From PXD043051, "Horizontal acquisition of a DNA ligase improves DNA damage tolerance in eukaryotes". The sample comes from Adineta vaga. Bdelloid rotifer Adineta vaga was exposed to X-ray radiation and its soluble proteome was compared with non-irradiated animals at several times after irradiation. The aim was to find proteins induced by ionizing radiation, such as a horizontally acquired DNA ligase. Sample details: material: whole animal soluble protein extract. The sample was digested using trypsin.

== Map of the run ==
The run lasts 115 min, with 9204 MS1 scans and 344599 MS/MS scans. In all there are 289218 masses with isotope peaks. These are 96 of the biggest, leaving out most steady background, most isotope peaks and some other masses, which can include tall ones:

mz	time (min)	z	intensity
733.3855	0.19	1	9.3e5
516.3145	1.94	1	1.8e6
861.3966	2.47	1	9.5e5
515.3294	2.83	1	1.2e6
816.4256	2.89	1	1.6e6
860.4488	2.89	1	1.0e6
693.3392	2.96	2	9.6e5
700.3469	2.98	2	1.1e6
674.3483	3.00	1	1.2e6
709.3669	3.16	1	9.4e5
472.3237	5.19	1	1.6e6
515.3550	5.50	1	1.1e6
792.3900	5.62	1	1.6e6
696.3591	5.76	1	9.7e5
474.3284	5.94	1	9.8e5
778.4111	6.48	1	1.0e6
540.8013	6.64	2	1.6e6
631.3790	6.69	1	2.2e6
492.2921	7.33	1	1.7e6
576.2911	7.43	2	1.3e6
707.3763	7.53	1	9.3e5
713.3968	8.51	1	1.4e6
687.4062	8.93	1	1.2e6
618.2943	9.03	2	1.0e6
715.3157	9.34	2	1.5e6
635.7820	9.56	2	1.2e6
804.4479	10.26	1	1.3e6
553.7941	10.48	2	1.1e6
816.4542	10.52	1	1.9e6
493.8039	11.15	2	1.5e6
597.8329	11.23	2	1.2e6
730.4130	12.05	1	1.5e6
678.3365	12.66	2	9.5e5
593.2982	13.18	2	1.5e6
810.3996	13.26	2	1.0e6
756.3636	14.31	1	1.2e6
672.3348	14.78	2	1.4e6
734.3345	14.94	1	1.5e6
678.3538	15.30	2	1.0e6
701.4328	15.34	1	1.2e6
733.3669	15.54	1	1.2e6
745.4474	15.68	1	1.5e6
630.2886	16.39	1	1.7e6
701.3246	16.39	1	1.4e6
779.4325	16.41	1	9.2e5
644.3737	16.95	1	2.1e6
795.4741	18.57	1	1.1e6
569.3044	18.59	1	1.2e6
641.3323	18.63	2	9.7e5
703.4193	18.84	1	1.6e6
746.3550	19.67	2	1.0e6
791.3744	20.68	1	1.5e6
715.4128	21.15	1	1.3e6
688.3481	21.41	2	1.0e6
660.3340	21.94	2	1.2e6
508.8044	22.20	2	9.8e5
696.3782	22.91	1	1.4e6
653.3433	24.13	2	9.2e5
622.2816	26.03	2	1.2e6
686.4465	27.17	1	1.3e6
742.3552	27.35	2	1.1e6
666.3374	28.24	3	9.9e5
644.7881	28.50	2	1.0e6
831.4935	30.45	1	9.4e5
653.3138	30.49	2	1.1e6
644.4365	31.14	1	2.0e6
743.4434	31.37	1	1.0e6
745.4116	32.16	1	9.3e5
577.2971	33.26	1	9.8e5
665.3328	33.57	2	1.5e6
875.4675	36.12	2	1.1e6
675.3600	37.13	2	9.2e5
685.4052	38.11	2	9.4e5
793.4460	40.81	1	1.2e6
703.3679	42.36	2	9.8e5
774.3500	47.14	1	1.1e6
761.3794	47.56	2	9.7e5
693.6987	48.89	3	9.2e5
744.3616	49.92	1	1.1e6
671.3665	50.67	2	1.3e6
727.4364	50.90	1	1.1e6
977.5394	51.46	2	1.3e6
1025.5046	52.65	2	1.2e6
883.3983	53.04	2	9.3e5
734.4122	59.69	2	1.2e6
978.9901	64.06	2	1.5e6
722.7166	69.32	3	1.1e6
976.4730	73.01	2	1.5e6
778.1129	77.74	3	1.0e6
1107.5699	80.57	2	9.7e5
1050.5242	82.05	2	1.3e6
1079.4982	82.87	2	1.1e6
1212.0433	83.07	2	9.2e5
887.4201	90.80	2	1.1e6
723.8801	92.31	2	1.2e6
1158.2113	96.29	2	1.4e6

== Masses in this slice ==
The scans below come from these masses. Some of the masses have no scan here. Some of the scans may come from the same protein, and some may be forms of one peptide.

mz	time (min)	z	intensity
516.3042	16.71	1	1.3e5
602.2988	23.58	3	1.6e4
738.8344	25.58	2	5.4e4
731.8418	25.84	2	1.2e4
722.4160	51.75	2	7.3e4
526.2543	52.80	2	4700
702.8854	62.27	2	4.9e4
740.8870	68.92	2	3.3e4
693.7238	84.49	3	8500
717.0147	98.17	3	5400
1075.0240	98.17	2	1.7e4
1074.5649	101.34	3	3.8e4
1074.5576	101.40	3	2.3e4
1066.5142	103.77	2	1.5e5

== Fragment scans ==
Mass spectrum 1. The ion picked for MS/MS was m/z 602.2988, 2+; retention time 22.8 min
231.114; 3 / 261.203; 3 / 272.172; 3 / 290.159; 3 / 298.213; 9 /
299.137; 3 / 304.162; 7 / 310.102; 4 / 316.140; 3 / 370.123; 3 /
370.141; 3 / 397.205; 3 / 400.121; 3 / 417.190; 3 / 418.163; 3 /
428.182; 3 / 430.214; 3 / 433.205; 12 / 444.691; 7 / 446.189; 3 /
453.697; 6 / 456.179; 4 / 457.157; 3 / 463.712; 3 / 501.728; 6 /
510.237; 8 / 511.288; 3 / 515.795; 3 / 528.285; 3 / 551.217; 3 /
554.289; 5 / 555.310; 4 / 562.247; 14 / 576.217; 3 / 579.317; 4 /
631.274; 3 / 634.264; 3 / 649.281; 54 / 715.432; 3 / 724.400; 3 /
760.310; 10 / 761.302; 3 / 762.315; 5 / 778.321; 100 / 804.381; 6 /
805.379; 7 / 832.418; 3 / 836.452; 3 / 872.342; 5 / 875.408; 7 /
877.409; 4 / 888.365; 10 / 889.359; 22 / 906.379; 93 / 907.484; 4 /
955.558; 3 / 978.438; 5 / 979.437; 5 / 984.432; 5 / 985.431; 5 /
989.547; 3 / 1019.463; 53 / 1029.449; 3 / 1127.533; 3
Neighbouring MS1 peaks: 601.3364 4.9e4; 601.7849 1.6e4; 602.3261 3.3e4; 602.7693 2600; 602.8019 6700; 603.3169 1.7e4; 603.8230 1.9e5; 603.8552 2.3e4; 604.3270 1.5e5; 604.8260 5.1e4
Assignments:
| m/z | ion |
|---|---|
| 304.162 | y2 |
| 433.205 | y3 |
| 562.247 | y4 |
| 649.281 | y5 |
| 778.321 | y6 |
| 906.379 | y7 |
| 453.697 | y7 2+ |
| 1019.463 | y8 |
| 510.237 | y8 2+ |
| 298.213 | b3 |
| 555.310 | b5 |
| 631.274 | y5-H2O |
| 316.140 | y5-H2O 2+ |
| 760.310 | y6-H2O |
| 761.302 | y6-NH3 |
| 888.365 | y7-H2O |
| 889.359 | y7-NH3 |
| 444.691 | y7-H2O 2+ |
| 501.728 | y8-NH3 2+ |
Hits:
  ALLQESEEER, 0.99
Protein: a variant or close relative of dynamin GTPase (XAT740_LOCUS1673, A0A813QZF9, Adineta ricciae)

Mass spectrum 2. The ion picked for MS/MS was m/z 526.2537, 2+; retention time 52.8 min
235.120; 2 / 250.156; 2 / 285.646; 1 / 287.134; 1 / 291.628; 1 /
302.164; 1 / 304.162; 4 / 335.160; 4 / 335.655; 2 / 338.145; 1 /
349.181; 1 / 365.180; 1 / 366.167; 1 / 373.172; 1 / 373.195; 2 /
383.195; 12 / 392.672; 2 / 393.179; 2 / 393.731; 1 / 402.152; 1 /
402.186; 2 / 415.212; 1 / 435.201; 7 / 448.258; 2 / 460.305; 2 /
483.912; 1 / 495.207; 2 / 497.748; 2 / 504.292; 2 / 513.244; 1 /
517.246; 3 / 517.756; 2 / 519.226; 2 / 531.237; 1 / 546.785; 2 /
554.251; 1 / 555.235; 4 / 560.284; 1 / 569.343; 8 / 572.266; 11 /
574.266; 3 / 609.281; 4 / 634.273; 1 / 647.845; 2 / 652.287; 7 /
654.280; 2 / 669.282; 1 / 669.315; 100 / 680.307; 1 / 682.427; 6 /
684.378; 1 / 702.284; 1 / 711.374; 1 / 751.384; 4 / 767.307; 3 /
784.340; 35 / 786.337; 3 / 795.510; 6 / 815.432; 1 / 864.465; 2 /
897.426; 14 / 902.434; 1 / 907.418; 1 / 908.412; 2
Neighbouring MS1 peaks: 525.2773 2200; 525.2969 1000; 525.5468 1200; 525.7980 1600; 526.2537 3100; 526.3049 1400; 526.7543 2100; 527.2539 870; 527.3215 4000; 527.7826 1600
Assignments:
| m/z | ion |
|---|---|
| 304.162 | y2 |
| 435.201 | y3 |
| 572.266 | y4 |
| 669.315 | y5 |
| 335.160 | y5 2+ |
| 784.340 | y6 |
| 392.672 | y6 2+ |
| 897.426 | y7 |
| 497.748 | y8 2+ |
| 383.195 | b4 |
| 287.134 | y2-NH3 |
| 554.251 | y4-H2O |
| 555.235 | y4-NH3 |
| 652.287 | y5-NH3 |
| 767.307 | y6-NH3 |
| 250.156 | b3-H2O |
| 365.180 | b4-H2O |
| 517.246 | precursor-H2O 2+ |
| 235.120 | int. PH |
| 560.284 | int. PIDPH |
Hits:
  GPIDPHMER, 0.99
Protein: a variant or close relative of dynamin GTPase (XAT740_LOCUS1673, A0A813QZF9, Adineta ricciae)

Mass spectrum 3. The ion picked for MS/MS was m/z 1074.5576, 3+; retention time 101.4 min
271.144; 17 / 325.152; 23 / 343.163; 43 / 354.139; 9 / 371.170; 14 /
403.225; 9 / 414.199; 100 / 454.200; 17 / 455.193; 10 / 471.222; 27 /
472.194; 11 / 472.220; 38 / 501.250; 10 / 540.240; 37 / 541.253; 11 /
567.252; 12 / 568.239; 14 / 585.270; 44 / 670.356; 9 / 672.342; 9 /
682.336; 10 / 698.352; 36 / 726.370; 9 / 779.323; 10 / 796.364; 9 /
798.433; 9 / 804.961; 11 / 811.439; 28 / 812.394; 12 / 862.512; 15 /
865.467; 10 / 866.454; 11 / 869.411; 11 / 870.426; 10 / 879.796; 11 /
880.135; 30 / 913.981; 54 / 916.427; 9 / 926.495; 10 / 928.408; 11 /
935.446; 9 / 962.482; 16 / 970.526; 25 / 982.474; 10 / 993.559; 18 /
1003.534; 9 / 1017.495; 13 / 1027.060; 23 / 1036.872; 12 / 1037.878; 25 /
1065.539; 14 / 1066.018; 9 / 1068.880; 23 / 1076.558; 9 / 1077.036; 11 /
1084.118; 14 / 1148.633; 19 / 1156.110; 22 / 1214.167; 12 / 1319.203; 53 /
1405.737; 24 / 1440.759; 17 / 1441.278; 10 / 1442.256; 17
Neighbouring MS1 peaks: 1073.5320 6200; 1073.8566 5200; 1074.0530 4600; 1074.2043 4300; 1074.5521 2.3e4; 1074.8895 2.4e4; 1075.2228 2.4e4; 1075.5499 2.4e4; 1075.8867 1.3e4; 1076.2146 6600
Assignments:
| m/z | ion |
|---|---|
| 403.225 | y4 |
| 865.467 | y8 |
| 913.981 | y16 2+ |
| 970.526 | y17 2+ |
| 1027.060 | y18 2+ |
| 1319.203 | y23 2+ |
| 1036.872 | y28 3+ |
| 343.163 | b3 |
| 414.199 | b4 |
| 471.222 | b5 |
| 585.270 | b6 |
| 796.364 | b8 |
| 325.152 | b3-H2O |
| 454.200 | b5-NH3 |
| 567.252 | b6-H2O |
| 568.239 | b6-NH3 |
| 779.323 | b8-NH3 |
| 1068.880 | precursor-NH3 3+ |
| 371.170 | int. QAGN |
| 698.352 | int. PNMELL |
Hits:
  (ac)-ATQAGNPNMELLIPMINQLQHIFTTANAK, 0.90
Protein: a variant or close relative of dynamin GTPase (XAT740_LOCUS1673, A0A813QZF9, Adineta ricciae)

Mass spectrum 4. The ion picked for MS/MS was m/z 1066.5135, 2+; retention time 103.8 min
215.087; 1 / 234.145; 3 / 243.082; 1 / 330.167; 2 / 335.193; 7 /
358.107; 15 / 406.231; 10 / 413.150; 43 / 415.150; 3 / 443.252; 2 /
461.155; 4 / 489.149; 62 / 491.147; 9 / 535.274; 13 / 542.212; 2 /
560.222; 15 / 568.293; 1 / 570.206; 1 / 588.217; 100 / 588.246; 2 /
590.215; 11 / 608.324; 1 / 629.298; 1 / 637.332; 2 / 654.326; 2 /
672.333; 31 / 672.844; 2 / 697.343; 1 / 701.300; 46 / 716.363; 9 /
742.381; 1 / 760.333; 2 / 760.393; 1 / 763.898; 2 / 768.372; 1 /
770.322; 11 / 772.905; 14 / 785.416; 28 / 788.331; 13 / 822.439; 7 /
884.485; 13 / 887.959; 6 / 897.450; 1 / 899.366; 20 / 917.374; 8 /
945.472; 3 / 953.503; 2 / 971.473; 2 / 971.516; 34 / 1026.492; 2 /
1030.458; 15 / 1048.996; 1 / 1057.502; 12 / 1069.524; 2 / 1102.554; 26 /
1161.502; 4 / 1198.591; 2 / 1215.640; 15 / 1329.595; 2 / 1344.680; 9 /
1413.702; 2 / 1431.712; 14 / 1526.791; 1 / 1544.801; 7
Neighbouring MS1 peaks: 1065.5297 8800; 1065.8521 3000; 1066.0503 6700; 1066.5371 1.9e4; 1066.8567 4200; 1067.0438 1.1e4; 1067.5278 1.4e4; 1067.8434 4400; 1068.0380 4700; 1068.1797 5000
Assignments:
| m/z | ion |
|---|---|
| 234.145 | y2 |
| 335.193 | y3 |
| 406.231 | y4 |
| 535.274 | y5 |
| 672.333 | y6 |
| 785.416 | y7 |
| 884.485 | y8 |
| 1102.554 | y10 |
| 1215.640 | y11 |
| 608.324 | y11 2+ |
| 1344.680 | y12 |
| 672.844 | y12 2+ |
| 1431.712 | y13 |
| 716.363 | y13 2+ |
| 1544.801 | y14 |
| 772.905 | y14 2+ |
| 822.439 | y15 2+ |
| 887.959 | y16 2+ |
| 945.472 | y17 2+ |
| 243.082 | b2 |
| 358.107 | b3 |
| 489.149 | b4 |
| 588.217 | b5 |
| 701.300 | b6 |
| 788.331 | b7 |
| 917.374 | b8 |
| 1030.458 | b9 |
| 654.326 | y6-H2O |
| 1413.702 | y13-H2O |
| 1526.791 | y14-H2O |
| 763.898 | y14-H2O 2+ |
| 570.206 | b5-H2O |
| 770.322 | b7-H2O |
| 899.366 | b8-H2O |
| 1329.595 | b12-H2O |
| 215.087 | a2 |
| 461.155 | a4 |
| 560.222 | a5 |
| 760.333 | a7 |
| 1057.502 | precursor-H2O 2+ |
| 330.167 | int. LSE |
| 443.252 | int. LSEL |
Hits:
  C(pyrocam)VDMVLSELM(ox)AVIHEATSK, 0.75
Protein: a variant or close relative of dynamin GTPase (XAT740_LOCUS1673, A0A813QZF9, Adineta ricciae), if the peptide is right

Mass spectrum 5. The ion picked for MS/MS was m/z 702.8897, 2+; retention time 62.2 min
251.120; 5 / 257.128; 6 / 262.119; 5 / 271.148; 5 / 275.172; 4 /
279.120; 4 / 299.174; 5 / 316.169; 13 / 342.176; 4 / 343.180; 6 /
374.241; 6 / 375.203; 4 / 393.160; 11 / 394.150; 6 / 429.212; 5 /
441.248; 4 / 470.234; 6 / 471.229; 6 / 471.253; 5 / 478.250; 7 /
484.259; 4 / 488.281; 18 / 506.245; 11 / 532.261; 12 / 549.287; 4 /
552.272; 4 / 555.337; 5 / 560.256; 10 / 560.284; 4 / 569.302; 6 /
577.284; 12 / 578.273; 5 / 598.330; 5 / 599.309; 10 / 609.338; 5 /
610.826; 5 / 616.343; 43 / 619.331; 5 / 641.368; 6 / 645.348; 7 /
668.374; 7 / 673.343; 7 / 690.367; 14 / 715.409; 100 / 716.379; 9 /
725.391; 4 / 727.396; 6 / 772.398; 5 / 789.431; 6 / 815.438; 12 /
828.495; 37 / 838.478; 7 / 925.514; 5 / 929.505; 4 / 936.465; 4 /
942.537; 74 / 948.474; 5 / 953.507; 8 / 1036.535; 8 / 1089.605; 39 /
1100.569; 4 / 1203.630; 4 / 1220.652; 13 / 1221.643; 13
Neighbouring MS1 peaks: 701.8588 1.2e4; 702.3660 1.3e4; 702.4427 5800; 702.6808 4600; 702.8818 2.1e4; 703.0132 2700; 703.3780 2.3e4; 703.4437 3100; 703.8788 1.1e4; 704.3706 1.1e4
Assignments:
| m/z | ion |
|---|---|
| 275.172 | y2 |
| 374.241 | y3 |
| 488.281 | y4 |
| 616.343 | y5 |
| 715.409 | y6 |
| 828.495 | y7 |
| 942.537 | y8 |
| 1089.605 | y9 |
| 1220.652 | y10 |
| 610.826 | y10 2+ |
| 316.169 | b3 |
| 577.284 | b5 |
| 690.367 | b6 |
| 789.431 | b7 |
| 471.253 | y4-NH3 |
| 599.309 | y5-NH3 |
| 925.514 | y8-NH3 |
| 1203.630 | y10-NH3 |
| 560.256 | b5-NH3 |
| 673.343 | b6-NH3 |
| 772.398 | b7-NH3 |
| 549.287 | a5 |
| 262.119 | int. FN |
| 342.176 | int. VQN |
| 375.203 | int. FNI |
| 393.160 | int. MFN |
| 441.248 | int. VQNV |
| 470.234 | int. QNVQ |
| 506.245 | int. IMFN |
Hits:
  AIMFNIVQNVQK, 0.99
Protein: a variant or close relative of dynamin GTPase (XAT740_LOCUS1673, A0A813QZF9, Adineta ricciae)

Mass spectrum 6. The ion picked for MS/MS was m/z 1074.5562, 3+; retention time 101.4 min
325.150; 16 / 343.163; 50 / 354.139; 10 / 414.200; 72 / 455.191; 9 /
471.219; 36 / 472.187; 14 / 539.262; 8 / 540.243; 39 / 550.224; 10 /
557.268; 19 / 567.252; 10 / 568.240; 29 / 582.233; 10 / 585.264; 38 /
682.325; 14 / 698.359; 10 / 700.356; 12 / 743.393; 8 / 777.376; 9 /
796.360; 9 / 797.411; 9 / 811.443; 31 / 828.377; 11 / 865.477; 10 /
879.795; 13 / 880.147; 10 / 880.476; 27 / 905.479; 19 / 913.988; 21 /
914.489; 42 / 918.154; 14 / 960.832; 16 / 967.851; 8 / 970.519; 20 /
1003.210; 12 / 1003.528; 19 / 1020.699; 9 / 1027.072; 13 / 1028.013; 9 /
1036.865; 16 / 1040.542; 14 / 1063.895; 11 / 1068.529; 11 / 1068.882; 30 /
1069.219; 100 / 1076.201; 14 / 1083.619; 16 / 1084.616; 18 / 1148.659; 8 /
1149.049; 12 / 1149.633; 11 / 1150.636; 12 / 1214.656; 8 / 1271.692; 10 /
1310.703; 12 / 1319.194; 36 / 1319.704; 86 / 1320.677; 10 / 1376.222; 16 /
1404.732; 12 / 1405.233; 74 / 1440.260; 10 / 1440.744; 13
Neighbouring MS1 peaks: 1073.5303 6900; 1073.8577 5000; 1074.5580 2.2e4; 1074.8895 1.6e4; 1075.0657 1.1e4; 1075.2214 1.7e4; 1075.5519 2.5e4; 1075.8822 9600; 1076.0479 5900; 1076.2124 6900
Same precursor as scan 3 and at about the same time. Recurring here: that scan's b5, b6, b8, y8, y16 2+, y17 2+, y18 2+ and y23 2+.
Assignments:
| m/z | ion |
|---|---|
| 865.477 | y8 |
| 743.393 | y13 2+ |
| 913.988 | y16 2+ |
| 970.519 | y17 2+ |
| 1027.072 | y18 2+ |
| 1083.619 | y19 2+ |
| 1319.194 | y23 2+ |
| 1376.222 | y24 2+ |
| 1404.732 | y25 2+ |
| 1440.260 | y26 2+ |
| 343.163 | b3 |
| 414.200 | b4 |
| 471.219 | b5 |
| 585.264 | b6 |
| 682.325 | b7 |
| 796.360 | b8 |
| 905.479 | y16-NH3 2+ |
| 1310.703 | y23-NH3 2+ |
| 325.150 | b3-H2O |
| 567.252 | b6-H2O |
| 568.240 | b6-NH3 |
| 557.268 | a6 |
| 1068.882 | precursor-NH3 3+ |
| 472.187 | int. PNME |
| 698.359 | int. PNMELL |
| 914.489 | y16 2+ isotope |
| 1069.219 | precursor-NH3 3+ isotope |
| 1319.704 | y23 2+ isotope |
Hits:
  (ac)-ATQAGNPNMELLIPMINQLQHIFTTANAK, 0.90
Protein: a variant or close relative of dynamin GTPase (XAT740_LOCUS1673, A0A813QZF9, Adineta ricciae)

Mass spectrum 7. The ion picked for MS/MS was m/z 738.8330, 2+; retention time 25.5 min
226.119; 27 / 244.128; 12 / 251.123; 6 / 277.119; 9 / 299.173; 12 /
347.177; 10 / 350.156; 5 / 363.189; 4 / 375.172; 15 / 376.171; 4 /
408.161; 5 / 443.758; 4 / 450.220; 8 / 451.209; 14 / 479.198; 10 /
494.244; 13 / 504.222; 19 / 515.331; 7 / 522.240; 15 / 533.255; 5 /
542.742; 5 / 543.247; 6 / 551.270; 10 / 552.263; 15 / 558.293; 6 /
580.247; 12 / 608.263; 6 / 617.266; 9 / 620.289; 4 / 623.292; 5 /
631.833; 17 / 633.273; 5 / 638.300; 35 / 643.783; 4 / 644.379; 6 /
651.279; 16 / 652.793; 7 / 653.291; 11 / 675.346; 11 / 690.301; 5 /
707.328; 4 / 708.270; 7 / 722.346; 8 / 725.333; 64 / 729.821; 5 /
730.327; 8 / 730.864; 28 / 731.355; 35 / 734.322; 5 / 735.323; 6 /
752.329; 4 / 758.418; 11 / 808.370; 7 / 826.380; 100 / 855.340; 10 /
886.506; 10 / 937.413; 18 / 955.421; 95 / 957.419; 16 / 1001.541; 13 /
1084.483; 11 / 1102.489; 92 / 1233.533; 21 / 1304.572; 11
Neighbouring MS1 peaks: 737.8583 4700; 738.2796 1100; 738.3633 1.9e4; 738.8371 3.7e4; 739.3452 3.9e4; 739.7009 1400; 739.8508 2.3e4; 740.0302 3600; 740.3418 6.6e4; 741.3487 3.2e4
Assignments: none made
Hits: not identified

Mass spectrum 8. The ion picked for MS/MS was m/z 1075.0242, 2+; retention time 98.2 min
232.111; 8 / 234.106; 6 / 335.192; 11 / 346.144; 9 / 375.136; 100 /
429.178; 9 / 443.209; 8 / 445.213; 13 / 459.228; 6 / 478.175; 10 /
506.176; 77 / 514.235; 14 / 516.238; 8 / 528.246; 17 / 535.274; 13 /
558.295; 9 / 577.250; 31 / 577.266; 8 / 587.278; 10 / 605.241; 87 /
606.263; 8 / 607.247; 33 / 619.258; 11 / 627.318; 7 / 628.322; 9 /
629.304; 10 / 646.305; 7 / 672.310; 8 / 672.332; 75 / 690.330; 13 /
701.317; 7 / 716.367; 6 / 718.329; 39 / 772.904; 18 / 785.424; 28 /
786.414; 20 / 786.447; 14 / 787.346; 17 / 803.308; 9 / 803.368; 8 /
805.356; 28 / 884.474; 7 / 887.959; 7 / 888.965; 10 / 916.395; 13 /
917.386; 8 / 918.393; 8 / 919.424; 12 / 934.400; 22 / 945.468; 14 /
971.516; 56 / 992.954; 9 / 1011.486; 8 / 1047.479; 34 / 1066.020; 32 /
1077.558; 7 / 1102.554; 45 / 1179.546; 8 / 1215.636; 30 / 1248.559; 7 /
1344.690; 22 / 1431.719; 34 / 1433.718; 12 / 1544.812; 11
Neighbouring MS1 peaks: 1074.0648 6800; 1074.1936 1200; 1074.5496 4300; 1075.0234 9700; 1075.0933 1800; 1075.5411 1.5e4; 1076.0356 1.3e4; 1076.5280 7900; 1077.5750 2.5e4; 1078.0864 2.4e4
Assignments:
| m/z | ion |
|---|---|
| 335.192 | y3 |
| 535.274 | y5 |
| 672.332 | y6 |
| 785.424 | y7 |
| 884.474 | y8 |
| 1102.554 | y10 |
| 1215.636 | y11 |
| 1344.690 | y12 |
| 1431.719 | y13 |
| 716.367 | y13 2+ |
| 1544.812 | y14 |
| 772.904 | y14 2+ |
| 887.959 | y16 2+ |
| 945.468 | y17 2+ |
| 375.136 | b3 |
| 506.176 | b4 |
| 605.241 | b5 |
| 718.329 | b6 |
| 805.356 | b7 |
| 934.400 | b8 |
| 1047.479 | b9 |
| 787.346 | b7-H2O |
| 916.395 | b8-H2O |
| 992.954 | b18-H2O 2+ |
| 232.111 | a2 |
| 577.250 | a5 |
| 690.330 | a6 |
| 1066.020 | precursor-H2O 2+ |
| 346.144 | int. VDM |
| 445.213 | int. VDMV |
| 459.228 | int. DMVL |
Hits:
  C(cam)VDMVLSELM(ox)AVIHEATSK, 0.99
Protein: a variant or close relative of dynamin GTPase (XAT740_LOCUS1673, A0A813QZF9, Adineta ricciae)

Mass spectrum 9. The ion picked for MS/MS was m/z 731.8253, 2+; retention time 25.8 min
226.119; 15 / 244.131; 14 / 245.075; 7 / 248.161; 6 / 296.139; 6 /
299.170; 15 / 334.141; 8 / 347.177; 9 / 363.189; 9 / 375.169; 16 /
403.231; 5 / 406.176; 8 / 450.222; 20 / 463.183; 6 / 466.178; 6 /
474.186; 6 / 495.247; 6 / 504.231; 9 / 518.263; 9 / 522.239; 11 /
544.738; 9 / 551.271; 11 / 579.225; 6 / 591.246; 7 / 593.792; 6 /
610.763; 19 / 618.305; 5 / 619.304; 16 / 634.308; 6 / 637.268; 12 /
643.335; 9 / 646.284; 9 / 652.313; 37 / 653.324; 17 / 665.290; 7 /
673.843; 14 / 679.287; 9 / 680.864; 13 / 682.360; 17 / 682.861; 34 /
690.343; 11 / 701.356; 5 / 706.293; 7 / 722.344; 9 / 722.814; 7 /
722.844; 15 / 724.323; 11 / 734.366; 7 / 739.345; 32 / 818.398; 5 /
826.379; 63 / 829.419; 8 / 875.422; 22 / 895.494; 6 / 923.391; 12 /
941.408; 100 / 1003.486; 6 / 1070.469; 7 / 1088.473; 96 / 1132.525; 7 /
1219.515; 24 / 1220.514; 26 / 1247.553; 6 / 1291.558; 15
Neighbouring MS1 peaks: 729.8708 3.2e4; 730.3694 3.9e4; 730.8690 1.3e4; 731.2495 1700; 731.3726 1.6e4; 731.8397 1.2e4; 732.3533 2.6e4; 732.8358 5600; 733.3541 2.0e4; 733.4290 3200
Assignments:
| m/z | ion |
|---|---|
| 248.161 | y2 |
| 363.189 | y3 |
| 450.222 | y4 |
| 551.271 | y5 |
| 826.379 | y8 |
| 941.408 | y9 |
| 1088.473 | y10 |
| 544.738 | y10 2+ |
| 1219.515 | y11 |
| 244.131 | b3 |
| 375.169 | b4 |
| 522.239 | b5 |
| 637.268 | b6 |
| 923.391 | y9-H2O |
| 1070.469 | y10-H2O |
| 226.119 | b3-H2O |
| 504.231 | b5-H2O |
| 347.177 | a4 |
| 722.814 | precursor-H2O 2+ |
| 1220.514 | y11 isotope |
Hits:
  ATAMFDTSSTSDTK, 0.98
Protein: a variant or close relative of dynamin GTPase (XAT740_LOCUS1673, A0A813QZF9, Adineta ricciae)

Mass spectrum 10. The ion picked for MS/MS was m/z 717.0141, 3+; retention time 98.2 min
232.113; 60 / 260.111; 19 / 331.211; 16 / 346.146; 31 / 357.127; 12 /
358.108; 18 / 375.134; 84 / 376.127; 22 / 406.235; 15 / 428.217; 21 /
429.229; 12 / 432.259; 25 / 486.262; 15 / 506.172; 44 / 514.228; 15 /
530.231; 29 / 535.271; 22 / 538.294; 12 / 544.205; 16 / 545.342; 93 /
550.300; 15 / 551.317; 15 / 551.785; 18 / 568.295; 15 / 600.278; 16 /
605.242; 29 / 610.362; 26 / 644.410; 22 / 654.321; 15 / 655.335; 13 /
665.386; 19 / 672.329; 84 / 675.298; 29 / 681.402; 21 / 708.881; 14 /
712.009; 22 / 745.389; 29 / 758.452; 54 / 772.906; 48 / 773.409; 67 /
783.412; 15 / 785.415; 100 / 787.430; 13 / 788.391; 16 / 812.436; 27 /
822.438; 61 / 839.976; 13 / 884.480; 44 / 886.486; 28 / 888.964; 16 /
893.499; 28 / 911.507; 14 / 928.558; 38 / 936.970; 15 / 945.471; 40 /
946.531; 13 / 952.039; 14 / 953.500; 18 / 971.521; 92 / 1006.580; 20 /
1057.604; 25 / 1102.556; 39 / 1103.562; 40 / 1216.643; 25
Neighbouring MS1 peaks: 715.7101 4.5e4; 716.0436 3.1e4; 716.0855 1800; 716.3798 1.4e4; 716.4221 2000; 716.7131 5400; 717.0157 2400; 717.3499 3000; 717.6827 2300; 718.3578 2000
Same neutral mass as scan 8, in a different charge state and at about the same time. The peaks in common include scan 8's b5, y5, y6, y7, y8, y10, y14 2+ and y17 2+.
Assignments:
| m/z | ion |
|---|---|
| 406.235 | y4 |
| 535.271 | y5 |
| 672.329 | y6 |
| 785.415 | y7 |
| 884.480 | y8 |
| 1102.556 | y10 |
| 551.785 | y10 2+ |
| 772.906 | y14 2+ |
| 822.438 | y15 2+ |
| 945.471 | y17 2+ |
| 260.111 | b2 |
| 375.134 | b3 |
| 506.172 | b4 |
| 605.242 | b5 |
| 654.321 | y6-H2O |
| 936.970 | y17-NH3 2+ |
| 357.127 | b3-H2O |
| 232.113 | a2 |
| 346.146 | int. VDM |
| 773.409 | y14 2+ isotope |
| 1103.562 | y10 isotope |
Hits:
  C(cam)VDMVLSELM(ox)AVIHEATSK, 0.99
Protein: a variant or close relative of dynamin GTPase (XAT740_LOCUS1673, A0A813QZF9, Adineta ricciae)

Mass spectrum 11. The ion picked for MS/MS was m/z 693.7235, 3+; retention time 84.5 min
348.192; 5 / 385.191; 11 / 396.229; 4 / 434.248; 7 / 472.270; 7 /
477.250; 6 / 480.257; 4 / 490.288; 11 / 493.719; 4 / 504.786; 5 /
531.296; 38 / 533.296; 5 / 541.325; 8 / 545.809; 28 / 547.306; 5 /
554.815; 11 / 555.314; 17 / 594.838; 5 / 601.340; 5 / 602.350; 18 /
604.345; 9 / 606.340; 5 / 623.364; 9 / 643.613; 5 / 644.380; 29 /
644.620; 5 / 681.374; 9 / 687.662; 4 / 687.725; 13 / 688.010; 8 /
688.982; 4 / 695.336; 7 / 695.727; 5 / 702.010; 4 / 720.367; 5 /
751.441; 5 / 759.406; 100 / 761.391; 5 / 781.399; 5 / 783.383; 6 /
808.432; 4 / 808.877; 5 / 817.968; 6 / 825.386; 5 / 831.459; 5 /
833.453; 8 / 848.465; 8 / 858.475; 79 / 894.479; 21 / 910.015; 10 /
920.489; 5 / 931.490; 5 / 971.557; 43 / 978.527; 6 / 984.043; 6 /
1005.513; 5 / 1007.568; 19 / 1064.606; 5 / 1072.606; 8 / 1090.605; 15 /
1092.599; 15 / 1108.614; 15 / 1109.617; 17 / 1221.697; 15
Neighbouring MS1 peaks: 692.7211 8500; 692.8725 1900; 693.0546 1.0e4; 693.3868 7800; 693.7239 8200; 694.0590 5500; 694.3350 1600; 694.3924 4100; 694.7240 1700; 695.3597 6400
Assignments:
| m/z | ion |
|---|---|
| 434.248 | y4 |
| 531.296 | y5 |
| 644.380 | y6 |
| 759.406 | y7 |
| 858.475 | y8 |
| 971.557 | y9 |
| 1072.606 | y10 |
| 817.968 | y15 2+ |
| 910.015 | y17 2+ |
| 348.192 | b3 |
| 681.374 | b6 |
| 894.479 | b8 |
| 1007.568 | b9 |
| 1108.614 | b10 |
| 554.815 | b10 2+ |
| 1221.697 | b11 |
| 1090.605 | b10-H2O |
| 545.809 | b10-H2O 2+ |
| 602.350 | b11-H2O 2+ |
| 687.725 | precursor-H2O 3+ |
| 385.191 | int. PGMV |
| 1109.617 | b10 isotope |
Hits:
  IFSPHVVNLTLVDLPGMVK, 0.99
Protein: a variant or close relative of dynamin GTPase (XAT740_LOCUS1673, A0A813QZF9, Adineta ricciae)

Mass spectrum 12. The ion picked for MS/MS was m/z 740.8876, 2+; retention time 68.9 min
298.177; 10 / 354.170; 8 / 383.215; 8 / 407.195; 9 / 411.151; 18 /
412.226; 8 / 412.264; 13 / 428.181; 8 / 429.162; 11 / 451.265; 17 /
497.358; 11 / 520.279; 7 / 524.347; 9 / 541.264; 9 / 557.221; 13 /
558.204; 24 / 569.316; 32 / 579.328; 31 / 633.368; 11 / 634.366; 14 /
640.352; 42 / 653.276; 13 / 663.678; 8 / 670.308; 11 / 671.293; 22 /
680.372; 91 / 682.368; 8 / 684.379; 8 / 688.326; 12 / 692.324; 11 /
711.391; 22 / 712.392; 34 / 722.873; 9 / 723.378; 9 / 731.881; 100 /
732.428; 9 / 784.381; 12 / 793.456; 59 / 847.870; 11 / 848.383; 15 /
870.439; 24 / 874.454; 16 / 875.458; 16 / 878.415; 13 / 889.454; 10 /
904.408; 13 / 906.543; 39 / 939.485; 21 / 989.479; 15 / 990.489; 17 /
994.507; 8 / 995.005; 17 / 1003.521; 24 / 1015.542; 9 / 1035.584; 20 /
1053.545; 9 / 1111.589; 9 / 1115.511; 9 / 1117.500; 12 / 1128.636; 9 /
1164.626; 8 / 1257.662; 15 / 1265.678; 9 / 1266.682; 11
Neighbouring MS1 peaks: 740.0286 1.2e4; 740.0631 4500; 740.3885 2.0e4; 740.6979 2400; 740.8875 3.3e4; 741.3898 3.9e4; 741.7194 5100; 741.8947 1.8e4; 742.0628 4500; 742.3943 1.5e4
Assignments:
| m/z | ion |
|---|---|
| 451.265 | y3 |
| 579.328 | y4 |
| 680.372 | y5 |
| 793.456 | y6 |
| 906.543 | y7 |
| 1035.584 | y8 |
| 1164.626 | y9 |
| 1265.678 | y10 |
| 688.326 | b6 |
| 428.181 | b4-H2O |
| 429.162 | b4-NH3 |
| 557.221 | b5-H2O |
| 558.204 | b5-NH3 |
| 670.308 | b6-H2O |
| 671.293 | b6-NH3 |
| 784.381 | b7-NH3 |
| 731.881 | precursor-H2O 2+ |
| 1266.682 | y10 isotope |
Hits:
  QSTEELLTQYLR, 0.99
Protein: a variant or close relative of dynamin GTPase (XAT740_LOCUS1673, A0A813QZF9, Adineta ricciae)
Probably mixed in: LVQTTNIEKEEEAVIIEMK/3 at m/z 739.73, with y3 407.195, y4 520.279, y5 633.368, y6 732.428

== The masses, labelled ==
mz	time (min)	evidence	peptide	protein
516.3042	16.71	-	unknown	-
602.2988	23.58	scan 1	ALLQESEEER	a variant or close relative of dynamin GTPase (A0A813QZF9)
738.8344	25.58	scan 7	unknown	-
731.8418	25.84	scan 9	ATAMFDTSSTSDTK	a variant or close relative of dynamin GTPase (A0A813QZF9)
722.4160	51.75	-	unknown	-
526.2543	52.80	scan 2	GPIDPHMER	a variant or close relative of dynamin GTPase (A0A813QZF9)
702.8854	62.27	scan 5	AIMFNIVQNVQK	a variant or close relative of dynamin GTPase (A0A813QZF9)
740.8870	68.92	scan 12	QSTEELLTQYLR	a variant or close relative of dynamin GTPase (A0A813QZF9)
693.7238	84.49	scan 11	IFSPHVVNLTLVDLPGMVK	a variant or close relative of dynamin GTPase (A0A813QZF9)
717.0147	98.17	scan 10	C(cam)VDMVLSELM(ox)AVIHEATSK	a variant or close relative of dynamin GTPase (A0A813QZF9)
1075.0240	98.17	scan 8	C(cam)VDMVLSELM(ox)AVIHEATSK	a variant or close relative of dynamin GTPase (A0A813QZF9)
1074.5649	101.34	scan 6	(ac)-ATQAGNPNMELLIPMINQLQHIFTTANAK	a variant or close relative of dynamin GTPase (A0A813QZF9)
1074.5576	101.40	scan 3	(ac)-ATQAGNPNMELLIPMINQLQHIFTTANAK	a variant or close relative of dynamin GTPase (A0A813QZF9)
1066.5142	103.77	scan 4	C(pyrocam)VDMVLSELM(ox)AVIHEATSK (uncertain)	a variant or close relative of dynamin GTPase (A0A813QZF9), if the peptide is right

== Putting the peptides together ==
- Scans 1, 2, 3, 5, 6, 8, 9, 10, 11 and 12: 8 peptides of dynamin GTPase (XAT740_LOCUS1673, A0A813QZF9, Adineta ricciae) or of its close relatives. Scan 4 may belong here too.